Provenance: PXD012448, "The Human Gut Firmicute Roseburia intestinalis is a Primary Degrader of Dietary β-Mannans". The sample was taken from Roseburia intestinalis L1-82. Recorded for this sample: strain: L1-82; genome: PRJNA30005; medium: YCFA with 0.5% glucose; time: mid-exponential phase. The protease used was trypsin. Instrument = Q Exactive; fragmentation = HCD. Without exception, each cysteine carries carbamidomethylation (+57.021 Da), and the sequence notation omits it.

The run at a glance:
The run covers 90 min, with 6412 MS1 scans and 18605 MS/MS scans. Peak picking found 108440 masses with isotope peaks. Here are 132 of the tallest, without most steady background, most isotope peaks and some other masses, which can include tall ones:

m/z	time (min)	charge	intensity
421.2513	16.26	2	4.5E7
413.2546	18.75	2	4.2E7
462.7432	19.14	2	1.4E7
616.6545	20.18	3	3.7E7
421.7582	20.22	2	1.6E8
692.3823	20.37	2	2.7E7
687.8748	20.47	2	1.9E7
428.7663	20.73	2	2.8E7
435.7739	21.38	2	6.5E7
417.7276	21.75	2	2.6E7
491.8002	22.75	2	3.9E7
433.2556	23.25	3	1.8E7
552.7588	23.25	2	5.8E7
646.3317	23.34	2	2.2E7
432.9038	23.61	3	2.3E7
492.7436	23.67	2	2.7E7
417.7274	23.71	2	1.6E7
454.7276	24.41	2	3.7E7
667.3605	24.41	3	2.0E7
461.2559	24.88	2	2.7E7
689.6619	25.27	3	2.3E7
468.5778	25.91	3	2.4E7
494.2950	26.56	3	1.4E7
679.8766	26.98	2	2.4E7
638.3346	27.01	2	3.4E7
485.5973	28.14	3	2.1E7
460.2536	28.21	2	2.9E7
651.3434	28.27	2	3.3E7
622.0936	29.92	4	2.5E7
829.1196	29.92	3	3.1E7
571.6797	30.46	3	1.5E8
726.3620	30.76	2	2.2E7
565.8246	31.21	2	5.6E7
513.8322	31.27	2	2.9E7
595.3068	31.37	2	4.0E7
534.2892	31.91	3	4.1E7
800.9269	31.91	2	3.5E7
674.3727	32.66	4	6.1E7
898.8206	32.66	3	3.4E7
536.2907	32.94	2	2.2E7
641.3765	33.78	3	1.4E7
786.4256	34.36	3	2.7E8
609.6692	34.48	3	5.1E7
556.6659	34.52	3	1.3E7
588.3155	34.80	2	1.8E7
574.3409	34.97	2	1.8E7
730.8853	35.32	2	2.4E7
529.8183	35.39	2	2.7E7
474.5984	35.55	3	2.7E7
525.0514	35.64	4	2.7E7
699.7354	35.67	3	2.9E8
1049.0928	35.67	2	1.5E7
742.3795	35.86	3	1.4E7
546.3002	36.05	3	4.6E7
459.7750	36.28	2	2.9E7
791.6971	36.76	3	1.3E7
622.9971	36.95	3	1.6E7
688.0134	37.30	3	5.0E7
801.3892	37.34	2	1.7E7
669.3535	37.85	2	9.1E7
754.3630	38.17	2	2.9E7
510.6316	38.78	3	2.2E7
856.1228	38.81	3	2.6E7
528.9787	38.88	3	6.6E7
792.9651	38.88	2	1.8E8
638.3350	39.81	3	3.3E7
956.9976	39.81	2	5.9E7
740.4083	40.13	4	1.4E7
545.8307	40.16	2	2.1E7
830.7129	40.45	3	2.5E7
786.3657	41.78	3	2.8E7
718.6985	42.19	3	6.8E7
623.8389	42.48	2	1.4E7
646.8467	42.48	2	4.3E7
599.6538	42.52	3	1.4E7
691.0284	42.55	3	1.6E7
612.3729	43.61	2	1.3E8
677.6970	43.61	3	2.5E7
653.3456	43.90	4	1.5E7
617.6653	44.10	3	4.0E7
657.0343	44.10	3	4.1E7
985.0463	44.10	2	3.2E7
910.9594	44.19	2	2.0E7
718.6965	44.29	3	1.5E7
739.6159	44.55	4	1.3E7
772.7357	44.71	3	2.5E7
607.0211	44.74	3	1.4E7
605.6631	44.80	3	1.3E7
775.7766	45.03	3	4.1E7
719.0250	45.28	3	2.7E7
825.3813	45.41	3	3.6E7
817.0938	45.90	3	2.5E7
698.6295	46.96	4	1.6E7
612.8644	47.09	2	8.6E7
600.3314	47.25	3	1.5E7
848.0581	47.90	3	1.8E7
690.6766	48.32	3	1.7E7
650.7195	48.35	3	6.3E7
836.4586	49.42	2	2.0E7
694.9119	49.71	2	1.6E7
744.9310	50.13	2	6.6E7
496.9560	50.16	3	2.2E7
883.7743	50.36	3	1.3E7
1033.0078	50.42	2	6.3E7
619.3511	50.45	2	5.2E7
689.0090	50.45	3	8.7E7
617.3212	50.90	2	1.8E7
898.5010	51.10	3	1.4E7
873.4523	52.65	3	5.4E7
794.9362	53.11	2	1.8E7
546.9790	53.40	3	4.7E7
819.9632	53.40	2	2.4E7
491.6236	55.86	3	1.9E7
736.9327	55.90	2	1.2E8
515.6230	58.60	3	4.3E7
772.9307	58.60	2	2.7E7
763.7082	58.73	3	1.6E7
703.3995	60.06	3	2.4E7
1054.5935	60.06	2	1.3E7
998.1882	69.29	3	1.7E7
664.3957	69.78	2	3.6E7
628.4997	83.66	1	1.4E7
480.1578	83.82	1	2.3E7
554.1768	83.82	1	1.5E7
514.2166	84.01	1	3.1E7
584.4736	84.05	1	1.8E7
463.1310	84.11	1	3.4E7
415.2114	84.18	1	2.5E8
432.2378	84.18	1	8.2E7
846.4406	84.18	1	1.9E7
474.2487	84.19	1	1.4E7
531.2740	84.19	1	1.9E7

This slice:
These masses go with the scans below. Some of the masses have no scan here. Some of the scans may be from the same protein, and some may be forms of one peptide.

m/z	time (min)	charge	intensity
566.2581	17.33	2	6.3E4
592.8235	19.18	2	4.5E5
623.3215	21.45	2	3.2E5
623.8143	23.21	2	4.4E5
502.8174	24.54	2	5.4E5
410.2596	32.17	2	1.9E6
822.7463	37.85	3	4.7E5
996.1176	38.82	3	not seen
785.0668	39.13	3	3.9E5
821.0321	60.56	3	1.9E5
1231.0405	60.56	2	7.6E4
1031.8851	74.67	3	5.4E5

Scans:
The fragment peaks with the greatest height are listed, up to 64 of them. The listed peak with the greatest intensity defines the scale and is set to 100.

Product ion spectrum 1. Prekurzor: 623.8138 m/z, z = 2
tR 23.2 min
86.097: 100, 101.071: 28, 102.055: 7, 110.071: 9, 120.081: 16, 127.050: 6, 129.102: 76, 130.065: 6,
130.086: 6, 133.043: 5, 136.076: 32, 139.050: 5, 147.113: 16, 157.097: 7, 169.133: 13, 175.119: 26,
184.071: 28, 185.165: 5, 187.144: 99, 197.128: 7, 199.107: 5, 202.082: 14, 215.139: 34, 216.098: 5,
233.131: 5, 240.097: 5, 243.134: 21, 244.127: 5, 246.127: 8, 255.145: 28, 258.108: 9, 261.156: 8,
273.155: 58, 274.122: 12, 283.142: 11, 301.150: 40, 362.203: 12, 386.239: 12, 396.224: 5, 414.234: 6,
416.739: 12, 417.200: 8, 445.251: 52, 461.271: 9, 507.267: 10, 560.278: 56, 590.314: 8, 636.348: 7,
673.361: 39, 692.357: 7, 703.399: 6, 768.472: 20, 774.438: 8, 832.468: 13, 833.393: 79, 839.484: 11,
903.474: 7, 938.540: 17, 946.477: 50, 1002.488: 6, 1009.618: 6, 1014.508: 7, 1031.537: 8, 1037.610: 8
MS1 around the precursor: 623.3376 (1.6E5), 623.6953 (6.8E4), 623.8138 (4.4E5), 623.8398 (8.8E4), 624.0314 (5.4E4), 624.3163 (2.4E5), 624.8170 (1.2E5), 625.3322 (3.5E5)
Best candidate: GSGVICLN[Deamidated]GAAAR - 0.99
Source protein: Aspartate 1-decarboxylase (panD, A0AAQ2UB08)
Fragment matches:
86.097: 100 <L/I immonium>, 101.071: 28 <?>, 102.055: 7 <?>, 110.071: 9 <?>, 120.081: 16 <?>, 127.050: 6 <b2-H2O>, 129.102: 76 <int GV-CO>, 130.065: 6 <?>,
130.086: 6 <?>, 133.043: 5 <C(cam) immonium>, 136.076: 32 <?>, 139.050: 5 <?>, 147.113: 16 <?>, 157.097: 7 <int GV>, 169.133: 13 <?>, 175.119: 26 <y1>,
184.071: 28 <b3-H2O>, 185.165: 5 <?>, 187.144: 99 <?>, 197.128: 7 <?>, 199.107: 5 <?>, 202.082: 14 <b3>, 215.139: 34 <?>, 216.098: 5 <?>,
233.131: 5 <?>, 240.097: 5 <?>, 243.134: 21 <?>, 244.127: 5 <int SGV>, 246.127: 8 <int IC-CO>, 255.145: 28 <?>, 258.108: 9 <?>, 261.156: 8 <?>,
273.155: 58 <a4>, 274.122: 12 <int IC>, 283.142: 11 <b4-H2O>, 301.150: 40 <b4>, 362.203: 12 <?>, 386.239: 12 <a5>, 396.224: 5 <b5-H2O>, 414.234: 6 <b5>,
416.739: 12 <?>, 417.200: 8 <y8 2+>, 445.251: 52 <y5>, 461.271: 9 <?>, 507.267: 10 <?>, 560.278: 56 <y6>, 590.314: 8 <?>, 636.348: 7 <?>,
673.361: 39 <y7>, 692.357: 7 <?>, 703.399: 6 <?>, 768.472: 20 <?>, 774.438: 8 <?>, 832.468: 13 <?>, 833.393: 79 <y8>, 839.484: 11 <?>,
903.474: 7 <?>, 938.540: 17 <?>, 946.477: 50 <y9>, 1002.488: 6 <?>, 1009.618: 6 <?>, 1014.508: 7 <?>, 1031.537: 8 <?>, 1037.610: 8 <?>

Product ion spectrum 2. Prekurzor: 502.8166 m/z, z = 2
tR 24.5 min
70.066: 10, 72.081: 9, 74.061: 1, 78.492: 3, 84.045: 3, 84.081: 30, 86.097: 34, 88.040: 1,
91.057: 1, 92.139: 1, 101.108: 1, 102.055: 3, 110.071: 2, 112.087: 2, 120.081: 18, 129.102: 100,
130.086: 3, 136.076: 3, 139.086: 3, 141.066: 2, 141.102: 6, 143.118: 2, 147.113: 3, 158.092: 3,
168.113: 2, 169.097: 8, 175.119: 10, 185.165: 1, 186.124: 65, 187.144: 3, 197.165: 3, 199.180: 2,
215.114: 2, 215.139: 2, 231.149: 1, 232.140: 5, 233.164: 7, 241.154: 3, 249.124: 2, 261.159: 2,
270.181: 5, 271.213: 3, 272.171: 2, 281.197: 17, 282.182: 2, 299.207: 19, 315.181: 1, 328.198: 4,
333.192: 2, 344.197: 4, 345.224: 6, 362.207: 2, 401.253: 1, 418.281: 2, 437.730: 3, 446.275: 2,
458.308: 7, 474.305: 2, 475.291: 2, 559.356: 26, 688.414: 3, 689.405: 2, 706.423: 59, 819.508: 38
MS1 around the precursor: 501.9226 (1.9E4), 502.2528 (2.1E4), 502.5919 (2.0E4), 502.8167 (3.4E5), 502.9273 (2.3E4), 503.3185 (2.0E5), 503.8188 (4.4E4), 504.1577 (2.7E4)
Best candidate: GKIFTIIGR - 0.99
Source protein: Probable transcriptional regulatory protein ROSINTL182_09295 (ROSINTL182_09295, C7GH74)
Fragment matches:
70.066: 10 <?>, 72.081: 9 <?>, 74.061: 1 <T immonium>, 78.492: 3 <?>, 84.045: 3 <?>, 84.081: 30 <K-NH3 immonium>, 86.097: 34 <L/I immonium>, 88.040: 1 <?>,
91.057: 1 <?>, 92.139: 1 <?>, 101.108: 1 <K immonium>, 102.055: 3 <?>, 110.071: 2 <?>, 112.087: 2 <R-NH3 immonium>, 120.081: 18 <F immonium>, 129.102: 100 <?>,
130.086: 3 <?>, 136.076: 3 <?>, 139.086: 3 <?>, 141.066: 2 <?>, 141.102: 6 <?>, 143.118: 2 <?>, 147.113: 3 <?>, 158.092: 3 <y1-NH3>,
168.113: 2 <b2-H2O>, 169.097: 8 <b2-NH3>, 175.119: 10 <y1>, 185.165: 1 <?>, 186.124: 65 <b2>, 187.144: 3 <int TI-CO>, 197.165: 3 <?>, 199.180: 2 <?>,
215.114: 2 <y2-NH3>, 215.139: 2 <int TI>, 231.149: 1 <?>, 232.140: 5 <y2>, 233.164: 7 <int IF-CO>, 241.154: 3 <?>, 249.124: 2 <int FT>, 261.159: 2 <int IF>,
270.181: 5 <?>, 271.213: 3 <a3>, 272.171: 2 <?>, 281.197: 17 <b3-H2O>, 282.182: 2 <b3-NH3>, 299.207: 19 <b3>, 315.181: 1 <?>, 328.198: 4 <y3-NH3>,
333.192: 2 <?>, 344.197: 4 <int IFT-H2O>, 345.224: 6 <y3>, 362.207: 2 <int IFT>, 401.253: 1 <y7-H2O 2+>, 418.281: 2 <a4>, 437.730: 3 <?>, 446.275: 2 <b4>,
458.308: 7 <y4>, 474.305: 2 <y8 2+>, 475.291: 2 <int IFTI>, 559.356: 26 <y5>, 688.414: 3 <y6-H2O>, 689.405: 2 <?>, 706.423: 59 <y6>, 819.508: 38 <y7>

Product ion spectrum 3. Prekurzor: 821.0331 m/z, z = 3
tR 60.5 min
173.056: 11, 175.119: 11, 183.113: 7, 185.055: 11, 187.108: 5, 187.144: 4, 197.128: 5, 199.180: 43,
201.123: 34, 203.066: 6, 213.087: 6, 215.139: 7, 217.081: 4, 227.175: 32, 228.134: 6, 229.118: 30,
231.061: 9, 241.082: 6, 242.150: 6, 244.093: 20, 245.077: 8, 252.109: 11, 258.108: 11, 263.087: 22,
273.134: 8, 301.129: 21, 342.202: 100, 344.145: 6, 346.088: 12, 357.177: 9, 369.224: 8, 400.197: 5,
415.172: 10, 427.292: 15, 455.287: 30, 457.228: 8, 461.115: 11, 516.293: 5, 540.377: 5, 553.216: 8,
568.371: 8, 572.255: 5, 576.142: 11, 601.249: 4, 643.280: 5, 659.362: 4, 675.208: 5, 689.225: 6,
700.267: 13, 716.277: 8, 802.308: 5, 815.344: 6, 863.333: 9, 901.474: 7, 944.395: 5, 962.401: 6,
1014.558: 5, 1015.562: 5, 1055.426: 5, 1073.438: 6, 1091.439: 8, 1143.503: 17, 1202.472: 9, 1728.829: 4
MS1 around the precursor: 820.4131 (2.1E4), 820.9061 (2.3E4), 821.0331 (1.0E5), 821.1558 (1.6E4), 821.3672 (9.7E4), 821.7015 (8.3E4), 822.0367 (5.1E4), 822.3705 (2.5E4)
Best candidate: ILDLLDDDDDVQEVYHNWDE - 0.99
Source protein: Probable transcriptional regulatory protein ROSINTL182_09295 (ROSINTL182_09295, C7GH74)
Fragment matches:
173.056: 11 <?>, 175.119: 11 <?>, 183.113: 7 <?>, 185.055: 11 <?>, 187.108: 5 <?>, 187.144: 4 <?>, 197.128: 5 <?>, 199.180: 43 <a2>,
201.123: 34 <int LD-CO>, 203.066: 6 <int DD-CO>, 213.087: 6 <?>, 215.139: 7 <?>, 217.081: 4 <?>, 227.175: 32 <b2>, 228.134: 6 <int VQ>, 229.118: 30 <int LD>,
231.061: 9 <int DD>, 241.082: 6 <?>, 242.150: 6 <?>, 244.093: 20 <?>, 245.077: 8 <y2-H2O>, 252.109: 11 <int HN>, 258.108: 11 <int QE>, 263.087: 22 <y2>,
273.134: 8 <int YH-CO>, 301.129: 21 <int YH>, 342.202: 100 <b3>, 344.145: 6 <int LDD>, 346.088: 12 <int DDD>, 357.177: 9 <int VQE>, 369.224: 8 <?>, 400.197: 5 <int VYH>,
415.172: 10 <int YHN>, 427.292: 15 <a4>, 455.287: 30 <b4>, 457.228: 8 <int DLLD>, 461.115: 11 <int DDDD>, 516.293: 5 <?>, 540.377: 5 <a5>, 553.216: 8 <int HNWD>,
568.371: 8 <b5>, 572.255: 5 <?>, 576.142: 11 <?>, 601.249: 4 <y9-H2O 2+>, 643.280: 5 <?>, 659.362: 4 <?>, 675.208: 5 <?>, 689.225: 6 <?>,
700.267: 13 <y5>, 716.277: 8 <?>, 802.308: 5 <?>, 815.344: 6 <precursor-NH3 3+>, 863.333: 9 <y6>, 901.474: 7 <?>, 944.395: 5 <y7-H2O>, 962.401: 6 <y7>,
1014.558: 5 <?>, 1015.562: 5 <?>, 1055.426: 5 <?>, 1073.438: 6 <y8-H2O>, 1091.439: 8 <y8>, 1143.503: 17 <b10>, 1202.472: 9 <y9-NH3>, 1728.829: 4 <?>

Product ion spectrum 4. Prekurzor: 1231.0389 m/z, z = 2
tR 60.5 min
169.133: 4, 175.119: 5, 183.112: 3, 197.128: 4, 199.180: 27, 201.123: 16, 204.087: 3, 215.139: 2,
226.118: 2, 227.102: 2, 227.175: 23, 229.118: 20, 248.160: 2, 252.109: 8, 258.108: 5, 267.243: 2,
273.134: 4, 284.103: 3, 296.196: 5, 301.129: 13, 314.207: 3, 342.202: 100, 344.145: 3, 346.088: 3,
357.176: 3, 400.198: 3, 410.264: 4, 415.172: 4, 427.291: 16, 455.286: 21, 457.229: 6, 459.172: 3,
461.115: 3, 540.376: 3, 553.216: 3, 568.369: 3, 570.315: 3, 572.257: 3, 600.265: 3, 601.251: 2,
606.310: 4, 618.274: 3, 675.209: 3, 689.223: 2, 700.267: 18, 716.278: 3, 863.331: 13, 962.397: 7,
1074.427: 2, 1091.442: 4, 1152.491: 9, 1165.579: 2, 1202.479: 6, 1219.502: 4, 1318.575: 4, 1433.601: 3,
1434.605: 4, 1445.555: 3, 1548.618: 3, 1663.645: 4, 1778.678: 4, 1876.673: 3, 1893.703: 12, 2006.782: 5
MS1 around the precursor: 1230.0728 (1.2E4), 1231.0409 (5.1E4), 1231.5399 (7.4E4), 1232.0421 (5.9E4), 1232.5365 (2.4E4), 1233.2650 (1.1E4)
Same neutral mass as scan 3, in a different charge state and at about the same time. The peaks in common include scan 3's b2, b3, b4, b5, y5, y6, y7 and y8.
Best candidate: ILDLLDDDDDVQEVYHNWDE - 0.99
Source protein: Probable transcriptional regulatory protein ROSINTL182_09295 (ROSINTL182_09295, C7GH74)
Fragment matches:
169.133: 4 <?>, 175.119: 5 <?>, 183.112: 3 <?>, 197.128: 4 <?>, 199.180: 27 <a2>, 201.123: 16 <int LD-CO>, 204.087: 3 <?>, 215.139: 2 <?>,
226.118: 2 <?>, 227.102: 2 <?>, 227.175: 23 <b2>, 229.118: 20 <int LD>, 248.160: 2 <?>, 252.109: 8 <int HN>, 258.108: 5 <int QE>, 267.243: 2 <?>,
273.134: 4 <int YH-CO>, 284.103: 3 <?>, 296.196: 5 <?>, 301.129: 13 <int YH>, 314.207: 3 <a3>, 342.202: 100 <b3>, 344.145: 3 <int LDD>, 346.088: 3 <int DDD>,
357.176: 3 <int VQE>, 400.198: 3 <int VYH>, 410.264: 4 <?>, 415.172: 4 <int YHN>, 427.291: 16 <a4>, 455.286: 21 <b4>, 457.229: 6 <int DLLD>, 459.172: 3 <int LDDD>,
461.115: 3 <int DDDD>, 540.376: 3 <a5>, 553.216: 3 <int HNWD>, 568.369: 3 <b5>, 570.315: 3 <?>, 572.257: 3 <?>, 600.265: 3 <?>, 601.251: 2 <int YHNW>,
606.310: 4 <?>, 618.274: 3 <?>, 675.209: 3 <?>, 689.223: 2 <?>, 700.267: 18 <y5>, 716.278: 3 <?>, 863.331: 13 <y6>, 962.397: 7 <y7>,
1074.427: 2 <?>, 1091.442: 4 <y8>, 1152.491: 9 <?>, 1165.579: 2 <?>, 1202.479: 6 <y9-NH3>, 1219.502: 4 <y9>, 1318.575: 4 <y10>, 1433.601: 3 <y11>,
1434.605: 4 <y11 M+1>, 1445.555: 3 <?>, 1548.618: 3 <y12>, 1663.645: 4 <y13>, 1778.678: 4 <y14>, 1876.673: 3 <y15-NH3>, 1893.703: 12 <y15>, 2006.782: 5 <y16>

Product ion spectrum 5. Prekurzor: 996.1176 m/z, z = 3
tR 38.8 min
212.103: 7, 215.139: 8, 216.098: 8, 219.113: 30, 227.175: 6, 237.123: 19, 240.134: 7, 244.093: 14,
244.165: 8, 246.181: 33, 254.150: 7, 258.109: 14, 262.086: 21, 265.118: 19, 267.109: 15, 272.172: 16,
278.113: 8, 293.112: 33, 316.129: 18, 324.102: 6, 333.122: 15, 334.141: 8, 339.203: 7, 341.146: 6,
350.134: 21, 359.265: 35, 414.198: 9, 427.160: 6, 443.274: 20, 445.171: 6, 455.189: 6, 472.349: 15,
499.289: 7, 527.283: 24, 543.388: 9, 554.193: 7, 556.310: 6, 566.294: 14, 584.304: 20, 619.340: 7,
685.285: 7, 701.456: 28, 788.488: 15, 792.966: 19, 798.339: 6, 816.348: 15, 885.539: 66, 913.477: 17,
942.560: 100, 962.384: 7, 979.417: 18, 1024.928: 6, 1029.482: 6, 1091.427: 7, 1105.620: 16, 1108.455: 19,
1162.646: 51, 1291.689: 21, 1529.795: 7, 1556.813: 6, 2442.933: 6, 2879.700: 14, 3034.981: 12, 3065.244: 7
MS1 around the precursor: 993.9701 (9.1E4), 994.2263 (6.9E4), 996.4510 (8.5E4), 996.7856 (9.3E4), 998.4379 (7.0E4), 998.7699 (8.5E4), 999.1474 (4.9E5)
Best candidate: ASGEGNSVNYEYCTYEGYGPSGTAIIVK - 0.99
Source protein: Probable transcriptional regulatory protein ROSINTL182_09295 (ROSINTL182_09295, C7GH74)
Fragment matches:
212.103: 7 <?>, 215.139: 8 <?>, 216.098: 8 <b3>, 219.113: 30 <?>, 227.175: 6 <int II>, 237.123: 19 <int TY-CO>, 240.134: 7 <?>, 244.093: 14 <int GEG>,
244.165: 8 <?>, 246.181: 33 <y2>, 254.150: 7 <?>, 258.109: 14 <?>, 262.086: 21 <int CT>, 265.118: 19 <int TY>, 267.109: 15 <?>, 272.172: 16 <?>,
278.113: 8 <int NY>, 293.112: 33 <int YE>, 316.129: 18 <?>, 324.102: 6 <int YC>, 333.122: 15 <?>, 334.141: 8 <?>, 339.203: 7 <?>, 341.146: 6 <?>,
350.134: 21 <int YEG>, 359.265: 35 <y3>, 414.198: 9 <int PSGTA>, 427.160: 6 <?>, 443.274: 20 <y9 2+>, 445.171: 6 <?>, 455.189: 6 <?>, 472.349: 15 <y4>,
499.289: 7 <?>, 527.283: 24 <int PSGTAI>, 543.388: 9 <y5>, 554.193: 7 <int EYCT>, 556.310: 6 <?>, 566.294: 14 <?>, 584.304: 20 <?>, 619.340: 7 <?>,
685.285: 7 <b8-NH3>, 701.456: 28 <y7>, 788.488: 15 <y8>, 792.966: 19 <?>, 798.339: 6 <b9-H2O>, 816.348: 15 <b9>, 885.539: 66 <y9>, 913.477: 17 <?>,
942.560: 100 <y10>, 962.384: 7 <b10-NH3>, 979.417: 18 <b10>, 1024.928: 6 <?>, 1029.482: 6 <?>, 1091.427: 7 <b11-NH3>, 1105.620: 16 <y11>, 1108.455: 19 <b11>,
1162.646: 51 <y12>, 1291.689: 21 <y13>, 1529.795: 7 <?>, 1556.813: 6 <?>, 2442.933: 6 <?>, 2879.700: 14 <?>, 3034.981: 12 <?>, 3065.244: 7 <?>

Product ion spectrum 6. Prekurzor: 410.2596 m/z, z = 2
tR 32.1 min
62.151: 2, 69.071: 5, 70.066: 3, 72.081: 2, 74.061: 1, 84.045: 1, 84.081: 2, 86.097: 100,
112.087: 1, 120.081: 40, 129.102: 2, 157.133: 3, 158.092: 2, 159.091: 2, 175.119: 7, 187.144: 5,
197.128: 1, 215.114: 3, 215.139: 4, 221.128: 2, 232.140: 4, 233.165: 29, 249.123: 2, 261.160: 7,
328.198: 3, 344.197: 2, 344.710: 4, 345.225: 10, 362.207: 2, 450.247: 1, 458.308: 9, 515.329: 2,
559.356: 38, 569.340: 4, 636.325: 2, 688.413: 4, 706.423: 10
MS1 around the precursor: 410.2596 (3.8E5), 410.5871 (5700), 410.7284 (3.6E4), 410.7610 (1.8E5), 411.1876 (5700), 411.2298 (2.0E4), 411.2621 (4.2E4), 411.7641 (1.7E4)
Relative to scan 2, the neutral mass is about 185.11 Da lighter. Shared peaks include scan 2's y1, y2, y3, y4, y5 and y6. Moved by the same mass: scan 2's b4 to 261.160 (b2 here).
Best candidate: IFTIIGR - 0.99
Source protein: Probable transcriptional regulatory protein ROSINTL182_09295 (ROSINTL182_09295, C7GH74)
Fragment matches:
62.151: 2 <?>, 69.071: 5 <?>, 70.066: 3 <?>, 72.081: 2 <?>, 74.061: 1 <T immonium>, 84.045: 1 <?>, 84.081: 2 <?>, 86.097: 100 <L/I immonium>,
112.087: 1 <R-NH3 immonium>, 120.081: 40 <F immonium>, 129.102: 2 <?>, 157.133: 3 <?>, 158.092: 2 <y1-NH3>, 159.091: 2 <?>, 175.119: 7 <y1>, 187.144: 5 <int TI-CO>,
197.128: 1 <int TI-H2O>, 215.114: 3 <y2-NH3>, 215.139: 4 <int TI>, 221.128: 2 <int FT-CO>, 232.140: 4 <y2>, 233.165: 29 <a2>, 249.123: 2 <int FT>, 261.160: 7 <b2>,
328.198: 3 <y3-NH3>, 344.197: 2 <b3-H2O>, 344.710: 4 <y6-H2O 2+>, 345.225: 10 <y3>, 362.207: 2 <b3>, 450.247: 1 <?>, 458.308: 9 <y4>, 515.329: 2 <?>,
559.356: 38 <y5>, 569.340: 4 <?>, 636.325: 2 <?>, 688.413: 4 <y6-H2O>, 706.423: 10 <y6>

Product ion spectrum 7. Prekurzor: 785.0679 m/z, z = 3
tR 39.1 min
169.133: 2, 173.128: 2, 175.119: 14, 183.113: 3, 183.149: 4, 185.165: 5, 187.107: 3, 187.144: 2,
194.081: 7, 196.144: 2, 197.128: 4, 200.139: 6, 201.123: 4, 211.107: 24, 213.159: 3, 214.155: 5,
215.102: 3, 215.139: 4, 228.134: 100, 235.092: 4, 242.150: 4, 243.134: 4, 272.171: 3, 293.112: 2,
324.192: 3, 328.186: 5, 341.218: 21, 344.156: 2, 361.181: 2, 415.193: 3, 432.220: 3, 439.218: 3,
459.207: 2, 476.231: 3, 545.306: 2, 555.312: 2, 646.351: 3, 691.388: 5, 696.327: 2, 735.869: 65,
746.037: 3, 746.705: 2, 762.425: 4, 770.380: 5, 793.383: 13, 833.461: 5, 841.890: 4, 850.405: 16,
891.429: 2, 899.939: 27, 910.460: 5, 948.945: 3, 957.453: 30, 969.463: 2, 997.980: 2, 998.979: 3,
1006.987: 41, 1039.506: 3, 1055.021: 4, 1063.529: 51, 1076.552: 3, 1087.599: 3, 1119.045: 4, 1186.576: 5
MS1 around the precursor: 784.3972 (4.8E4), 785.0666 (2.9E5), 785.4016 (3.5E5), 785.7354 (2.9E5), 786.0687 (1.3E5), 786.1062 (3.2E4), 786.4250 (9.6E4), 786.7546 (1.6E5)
Best candidate: VQIVDVNN[Deamidated]GARFETYTIAGER - 0.99
Source protein: Aspartate 1-decarboxylase (panD, A0AAQ2UB08)
Fragment matches:
169.133: 2 <?>, 173.128: 2 <?>, 175.119: 14 <y1>, 183.113: 3 <?>, 183.149: 4 <?>, 185.165: 5 <int IV-CO>, 187.107: 3 <int VD-CO>, 187.144: 2 <int TI-CO>,
194.081: 7 <?>, 196.144: 2 <?>, 197.128: 4 <int TI-H2O>, 200.139: 6 <a2>, 201.123: 4 <?>, 211.107: 24 <b2-NH3>, 213.159: 3 <int IV>, 214.155: 5 <int QI-CO>,
215.102: 3 <int VD>, 215.139: 4 <int TI>, 228.134: 100 <b2>, 235.092: 4 <?>, 242.150: 4 <int QI>, 243.134: 4 <?>, 272.171: 3 <?>, 293.112: 2 <?>,
324.192: 3 <b3-NH3>, 328.186: 5 <int IVD>, 341.218: 21 <b3>, 344.156: 2 <y3-NH3>, 361.181: 2 <y3>, 415.193: 3 <y4-NH3>, 432.220: 3 <y4>, 439.218: 3 <?>,
459.207: 2 <?>, 476.231: 3 <?>, 545.306: 2 <y5>, 555.312: 2 <b5>, 646.351: 3 <y6>, 691.388: 5 <?>, 696.327: 2 <?>, 735.869: 65 <y13 2+>,
746.037: 3 <?>, 746.705: 2 <?>, 762.425: 4 <?>, 770.380: 5 <?>, 793.383: 13 <y14 2+>, 833.461: 5 <?>, 841.890: 4 <y15-NH3 2+>, 850.405: 16 <y15 2+>,
891.429: 2 <y16-NH3 2+>, 899.939: 27 <y16 2+>, 910.460: 5 <y8>, 948.945: 3 <y17-NH3 2+>, 957.453: 30 <y17 2+>, 969.463: 2 <?>, 997.980: 2 <y18-H2O 2+>, 998.979: 3 <?>,
1006.987: 41 <y18 2+>, 1039.506: 3 <y9>, 1055.021: 4 <y19-NH3 2+>, 1063.529: 51 <y19 2+>, 1076.552: 3 <?>, 1087.599: 3 <?>, 1119.045: 4 <y20-NH3 2+>, 1186.576: 5 <y10>

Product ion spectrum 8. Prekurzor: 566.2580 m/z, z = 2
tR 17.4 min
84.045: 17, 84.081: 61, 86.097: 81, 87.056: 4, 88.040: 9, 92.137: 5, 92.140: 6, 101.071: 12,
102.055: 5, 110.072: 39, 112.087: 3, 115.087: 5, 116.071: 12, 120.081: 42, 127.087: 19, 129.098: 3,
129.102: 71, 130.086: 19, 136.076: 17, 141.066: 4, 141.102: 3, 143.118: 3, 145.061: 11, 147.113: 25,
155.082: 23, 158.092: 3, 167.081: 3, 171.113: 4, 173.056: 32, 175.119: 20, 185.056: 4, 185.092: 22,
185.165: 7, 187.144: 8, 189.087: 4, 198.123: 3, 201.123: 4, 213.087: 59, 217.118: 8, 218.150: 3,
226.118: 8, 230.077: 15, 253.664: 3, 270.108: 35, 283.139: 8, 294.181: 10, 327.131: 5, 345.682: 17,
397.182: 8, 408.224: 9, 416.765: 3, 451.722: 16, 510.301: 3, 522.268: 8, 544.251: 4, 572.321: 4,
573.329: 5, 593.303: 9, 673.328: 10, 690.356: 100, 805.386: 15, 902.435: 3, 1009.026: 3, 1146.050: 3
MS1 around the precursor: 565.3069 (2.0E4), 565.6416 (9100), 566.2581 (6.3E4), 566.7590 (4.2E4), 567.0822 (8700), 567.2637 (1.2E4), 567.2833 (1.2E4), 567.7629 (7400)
Best candidate: DGGPDPANNFK - 0.99
Source protein: Probable transcriptional regulatory protein ROSINTL182_09295 (ROSINTL182_09295, C7GH74)
Fragment matches:
84.045: 17 <?>, 84.081: 61 <K-NH3 immonium>, 86.097: 81 <?>, 87.056: 4 <N immonium>, 88.040: 9 <a1>, 92.137: 5 <?>, 92.140: 6 <?>, 101.071: 12 <?>,
102.055: 5 <?>, 110.072: 39 <?>, 112.087: 3 <?>, 115.087: 5 <?>, 116.071: 12 <?>, 120.081: 42 <F immonium>, 127.087: 19 <?>, 129.098: 3 <?>,
129.102: 71 <y1-H2O>, 130.086: 19 <y1-NH3>, 136.076: 17 <?>, 141.066: 4 <?>, 141.102: 3 <?>, 143.118: 3 <?>, 145.061: 11 <a2>, 147.113: 25 <y1>,
155.082: 23 <?>, 158.092: 3 <?>, 167.081: 3 <?>, 171.113: 4 <?>, 173.056: 32 <b2>, 175.119: 20 <?>, 185.056: 4 <?>, 185.092: 22 <?>,
185.165: 7 <?>, 187.144: 8 <?>, 189.087: 4 <?>, 198.123: 3 <?>, 201.123: 4 <?>, 213.087: 59 <?>, 217.118: 8 <?>, 218.150: 3 <?>,
226.118: 8 <?>, 230.077: 15 <b3>, 253.664: 3 <?>, 270.108: 35 <int GPD>, 283.139: 8 <int PAN>, 294.181: 10 <y2>, 327.131: 5 <b4>, 345.682: 17 <y6 2+>,
397.182: 8 <int PANN>, 408.224: 9 <y3>, 416.765: 3 <?>, 451.722: 16 <y8 2+>, 510.301: 3 <?>, 522.268: 8 <y4>, 544.251: 4 <int PANNF>, 572.321: 4 <?>,
573.329: 5 <?>, 593.303: 9 <y5>, 673.328: 10 <y6-NH3>, 690.356: 100 <y6>, 805.386: 15 <y7>, 902.435: 3 <y8>, 1009.026: 3 <?>, 1146.050: 3 <?>

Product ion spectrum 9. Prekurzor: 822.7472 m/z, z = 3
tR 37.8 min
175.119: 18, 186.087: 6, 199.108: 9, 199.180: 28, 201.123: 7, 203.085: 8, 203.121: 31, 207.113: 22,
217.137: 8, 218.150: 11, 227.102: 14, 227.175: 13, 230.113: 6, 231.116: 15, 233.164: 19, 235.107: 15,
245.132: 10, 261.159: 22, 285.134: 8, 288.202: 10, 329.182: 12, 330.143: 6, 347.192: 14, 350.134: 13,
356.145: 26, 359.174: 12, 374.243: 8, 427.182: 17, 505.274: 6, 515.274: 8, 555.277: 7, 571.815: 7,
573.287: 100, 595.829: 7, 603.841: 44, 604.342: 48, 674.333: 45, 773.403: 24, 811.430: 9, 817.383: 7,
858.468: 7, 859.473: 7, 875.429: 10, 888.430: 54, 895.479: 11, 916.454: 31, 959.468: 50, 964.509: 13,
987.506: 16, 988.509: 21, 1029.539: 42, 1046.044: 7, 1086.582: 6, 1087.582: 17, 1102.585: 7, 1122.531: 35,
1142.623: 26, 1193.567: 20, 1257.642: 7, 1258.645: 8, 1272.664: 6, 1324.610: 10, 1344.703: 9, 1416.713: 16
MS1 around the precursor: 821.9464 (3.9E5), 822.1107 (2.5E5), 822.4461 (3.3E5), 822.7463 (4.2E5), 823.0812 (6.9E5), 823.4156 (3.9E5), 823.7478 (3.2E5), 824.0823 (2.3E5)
Best candidate: MVQTNDKVIIMAYADVTPEEAK - 0.99
Source protein: Aspartate 1-decarboxylase (panD, A0AAQ2UB08)
Fragment matches:
175.119: 18 <?>, 186.087: 6 <?>, 199.108: 9 <int TP>, 199.180: 28 <int II-CO>, 201.123: 7 <y2-NH3>, 203.085: 8 <int MA>, 203.121: 31 <a2>, 207.113: 22 <int AY-CO>,
217.137: 8 <int IM-CO>, 218.150: 11 <y2>, 227.102: 14 <int PE>, 227.175: 13 <int II>, 230.113: 6 <int QT>, 231.116: 15 <b2>, 233.164: 19 <?>, 235.107: 15 <int AY>,
245.132: 10 <int IM>, 261.159: 22 <?>, 285.134: 8 <?>, 288.202: 10 <?>, 329.182: 12 <y3-H2O>, 330.143: 6 <?>, 347.192: 14 <y3>, 350.134: 13 <int YAD>,
356.145: 26 <int PEE>, 359.174: 12 <b3>, 374.243: 8 <?>, 427.182: 17 <int PEEA>, 505.274: 6 <?>, 515.274: 8 <b9 2+>, 555.277: 7 <y5-H2O>, 571.815: 7 <b10 2+>,
573.287: 100 <y5>, 595.829: 7 <?>, 603.841: 44 <?>, 604.342: 48 <?>, 674.333: 45 <y6>, 773.403: 24 <y7>, 811.430: 9 <?>, 817.383: 7 <b7>,
858.468: 7 <?>, 859.473: 7 <?>, 875.429: 10 <?>, 888.430: 54 <y8>, 895.479: 11 <?>, 916.454: 31 <b8>, 959.468: 50 <y9>, 964.509: 13 <?>,
987.506: 16 <?>, 988.509: 21 <?>, 1029.539: 42 <b9>, 1046.044: 7 <?>, 1086.582: 6 <?>, 1087.582: 17 <?>, 1102.585: 7 <?>, 1122.531: 35 <y10>,
1142.623: 26 <b10>, 1193.567: 20 <y11>, 1257.642: 7 <?>, 1258.645: 8 <?>, 1272.664: 6 <?>, 1324.610: 10 <y12>, 1344.703: 9 <b12>, 1416.713: 16 <?>

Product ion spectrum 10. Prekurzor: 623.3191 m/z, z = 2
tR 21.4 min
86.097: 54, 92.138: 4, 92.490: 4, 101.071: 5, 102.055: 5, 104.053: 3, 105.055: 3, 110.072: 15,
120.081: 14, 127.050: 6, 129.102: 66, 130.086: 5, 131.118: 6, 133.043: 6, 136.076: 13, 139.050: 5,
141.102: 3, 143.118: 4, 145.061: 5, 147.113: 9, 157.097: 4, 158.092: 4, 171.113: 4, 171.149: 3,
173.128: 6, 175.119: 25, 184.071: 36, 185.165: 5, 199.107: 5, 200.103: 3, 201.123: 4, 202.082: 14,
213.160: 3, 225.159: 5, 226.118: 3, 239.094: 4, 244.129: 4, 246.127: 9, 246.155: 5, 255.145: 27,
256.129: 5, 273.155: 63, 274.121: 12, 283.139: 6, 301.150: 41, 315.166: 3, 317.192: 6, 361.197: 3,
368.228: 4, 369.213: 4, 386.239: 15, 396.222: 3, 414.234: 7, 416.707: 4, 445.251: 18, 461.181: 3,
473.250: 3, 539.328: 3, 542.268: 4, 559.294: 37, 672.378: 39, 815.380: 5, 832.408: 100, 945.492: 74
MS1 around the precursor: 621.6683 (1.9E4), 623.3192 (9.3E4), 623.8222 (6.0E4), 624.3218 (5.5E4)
Against scan 1, this peptide measures about 0.99 Da lighter. The peaks in common include that scan's b3, b4, b5, y1 and y5. Shifted by that mass, divided by the ion's charge: scan 1's y6 to 559.294, y7 to 672.378, y8 to 832.408, y8 2+ to 416.707, y9 to 945.492.
Best candidate: GSGVICLNGAAAR - 0.90
Source protein: Aspartate 1-decarboxylase (panD, A0AAQ2UB08)
Fragment matches:
86.097: 54 <L/I immonium>, 92.138: 4 <?>, 92.490: 4 <?>, 101.071: 5 <?>, 102.055: 5 <?>, 104.053: 3 <?>, 105.055: 3 <?>, 110.072: 15 <?>,
120.081: 14 <?>, 127.050: 6 <b2-H2O>, 129.102: 66 <int GV-CO>, 130.086: 5 <?>, 131.118: 6 <?>, 133.043: 6 <C(cam) immonium>, 136.076: 13 <?>, 139.050: 5 <?>,
141.102: 3 <?>, 143.118: 4 <?>, 145.061: 5 <b2>, 147.113: 9 <?>, 157.097: 4 <int GV>, 158.092: 4 <y1-NH3>, 171.113: 4 <?>, 171.149: 3 <?>,
173.128: 6 <?>, 175.119: 25 <y1>, 184.071: 36 <b3-H2O>, 185.165: 5 <int VI-CO>, 199.107: 5 <?>, 200.103: 3 <int GAA>, 201.123: 4 <?>, 202.082: 14 <b3>,
213.160: 3 <int VI>, 225.159: 5 <?>, 226.118: 3 <int SGV-H2O>, 239.094: 4 <?>, 244.129: 4 <int SGV>, 246.127: 9 <int IC-CO>, 246.155: 5 <y2>, 255.145: 27 <?>,
256.129: 5 <?>, 273.155: 63 <a4>, 274.121: 12 <int IC>, 283.139: 6 <b4-H2O>, 301.150: 41 <b4>, 315.166: 3 <?>, 317.192: 6 <y3>, 361.197: 3 <?>,
368.228: 4 <?>, 369.213: 4 <?>, 386.239: 15 <a5>, 396.222: 3 <b5-H2O>, 414.234: 7 <b5>, 416.707: 4 <y8 2+>, 445.251: 18 <y5>, 461.181: 3 <?>,
473.250: 3 <y9 2+>, 539.328: 3 <?>, 542.268: 4 <y6-NH3>, 559.294: 37 <y6>, 672.378: 39 <y7>, 815.380: 5 <y8-NH3>, 832.408: 100 <y8>, 945.492: 74 <y9>

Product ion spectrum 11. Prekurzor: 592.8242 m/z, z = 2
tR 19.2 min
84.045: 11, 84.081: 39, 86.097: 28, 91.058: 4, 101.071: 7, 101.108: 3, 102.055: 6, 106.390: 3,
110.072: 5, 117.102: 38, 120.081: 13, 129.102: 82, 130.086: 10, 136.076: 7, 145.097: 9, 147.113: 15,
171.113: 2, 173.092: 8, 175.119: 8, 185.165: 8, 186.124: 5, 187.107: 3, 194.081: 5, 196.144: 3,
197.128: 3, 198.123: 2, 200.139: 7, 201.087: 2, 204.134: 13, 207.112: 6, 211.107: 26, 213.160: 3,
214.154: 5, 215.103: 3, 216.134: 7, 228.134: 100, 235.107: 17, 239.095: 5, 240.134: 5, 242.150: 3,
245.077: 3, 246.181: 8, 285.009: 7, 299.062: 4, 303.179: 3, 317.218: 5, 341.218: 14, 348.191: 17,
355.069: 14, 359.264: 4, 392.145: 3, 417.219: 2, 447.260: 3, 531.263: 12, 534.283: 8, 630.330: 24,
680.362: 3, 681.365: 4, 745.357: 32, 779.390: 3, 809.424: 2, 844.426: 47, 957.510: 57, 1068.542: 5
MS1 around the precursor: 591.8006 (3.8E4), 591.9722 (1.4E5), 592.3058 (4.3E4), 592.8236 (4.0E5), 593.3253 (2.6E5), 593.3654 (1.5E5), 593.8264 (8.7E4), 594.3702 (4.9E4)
Relative to scan 7, this peptide measures about 1168.55 Da lighter. Recurring here: scan 7's b2, b3 and y1.
Best candidate: VQIVDVNNGAR - 0.99
Source protein: Aspartate 1-decarboxylase (panD, A0AAQ2UB08)
Fragment matches:
84.045: 11 <Q-NH3 immonium>, 84.081: 39 <?>, 86.097: 28 <L/I immonium>, 91.058: 4 <?>, 101.071: 7 <Q immonium>, 101.108: 3 <?>, 102.055: 6 <?>, 106.390: 3 <?>,
110.072: 5 <?>, 117.102: 38 <?>, 120.081: 13 <?>, 129.102: 82 <?>, 130.086: 10 <?>, 136.076: 7 <?>, 145.097: 9 <?>, 147.113: 15 <?>,
171.113: 2 <?>, 173.092: 8 <?>, 175.119: 8 <y1>, 185.165: 8 <int IV-CO>, 186.124: 5 <?>, 187.107: 3 <int VD-CO>, 194.081: 5 <?>, 196.144: 3 <?>,
197.128: 3 <?>, 198.123: 2 <?>, 200.139: 7 <a2>, 201.087: 2 <?>, 204.134: 13 <?>, 207.112: 6 <?>, 211.107: 26 <b2-NH3>, 213.160: 3 <int IV>,
214.154: 5 <int QI-CO>, 215.103: 3 <int VD>, 216.134: 7 <?>, 228.134: 100 <b2>, 235.107: 17 <?>, 239.095: 5 <?>, 240.134: 5 <?>, 242.150: 3 <int QI>,
245.077: 3 <?>, 246.181: 8 <?>, 285.009: 7 <?>, 299.062: 4 <?>, 303.179: 3 <y3>, 317.218: 5 <?>, 341.218: 14 <b3>, 348.191: 17 <?>,
355.069: 14 <?>, 359.264: 4 <?>, 392.145: 3 <?>, 417.219: 2 <y4>, 447.260: 3 <?>, 531.263: 12 <y5>, 534.283: 8 <y10-H2O 2+>, 630.330: 24 <y6>,
680.362: 3 <?>, 681.365: 4 <?>, 745.357: 32 <y7>, 779.390: 3 <?>, 809.424: 2 <?>, 844.426: 47 <y8>, 957.510: 57 <y9>, 1068.542: 5 <y10-NH3>

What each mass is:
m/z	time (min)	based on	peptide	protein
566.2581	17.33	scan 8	DGGPDPANNFK	Probable transcriptional regulatory protein ROSINTL182_09295 (C7GH74)
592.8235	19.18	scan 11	VQIVDVNNGAR	panD
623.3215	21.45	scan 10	GSGVICLNGAAAR	panD
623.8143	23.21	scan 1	GSGVICLN[Deamidated]GAAAR	panD
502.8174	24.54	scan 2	GKIFTIIGR	Probable transcriptional regulatory protein ROSINTL182_09295 (C7GH74)
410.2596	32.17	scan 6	IFTIIGR	Probable transcriptional regulatory protein ROSINTL182_09295 (C7GH74)
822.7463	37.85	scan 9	MVQTNDKVIIMAYADVTPEEAK	panD
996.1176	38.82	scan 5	ASGEGNSVNYEYCTYEGYGPSGTAIIVK	Probable transcriptional regulatory protein ROSINTL182_09295 (C7GH74)
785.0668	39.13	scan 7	VQIVDVNN[Deamidated]GARFETYTIAGER	panD
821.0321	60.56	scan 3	ILDLLDDDDDVQEVYHNWDE	Probable transcriptional regulatory protein ROSINTL182_09295 (C7GH74)
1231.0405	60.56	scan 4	ILDLLDDDDDVQEVYHNWDE	Probable transcriptional regulatory protein ROSINTL182_09295 (C7GH74)
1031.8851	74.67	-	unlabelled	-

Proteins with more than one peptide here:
- Scans 1, 7, 9, 10 and 11: 4 peptides of Aspartate 1-decarboxylase (panD, A0AAQ2UB08). These scans cover residues 44-99 of its 130 residues.
- Scans 2, 3, 4, 5, 6 and 8: 5 peptides of Probable transcriptional regulatory protein ROSINTL182_09295 (ROSINTL182_09295, C7GH74). These scans cover residues 37-45, 53-63, 88-115 and 238-257 of its 257 residues.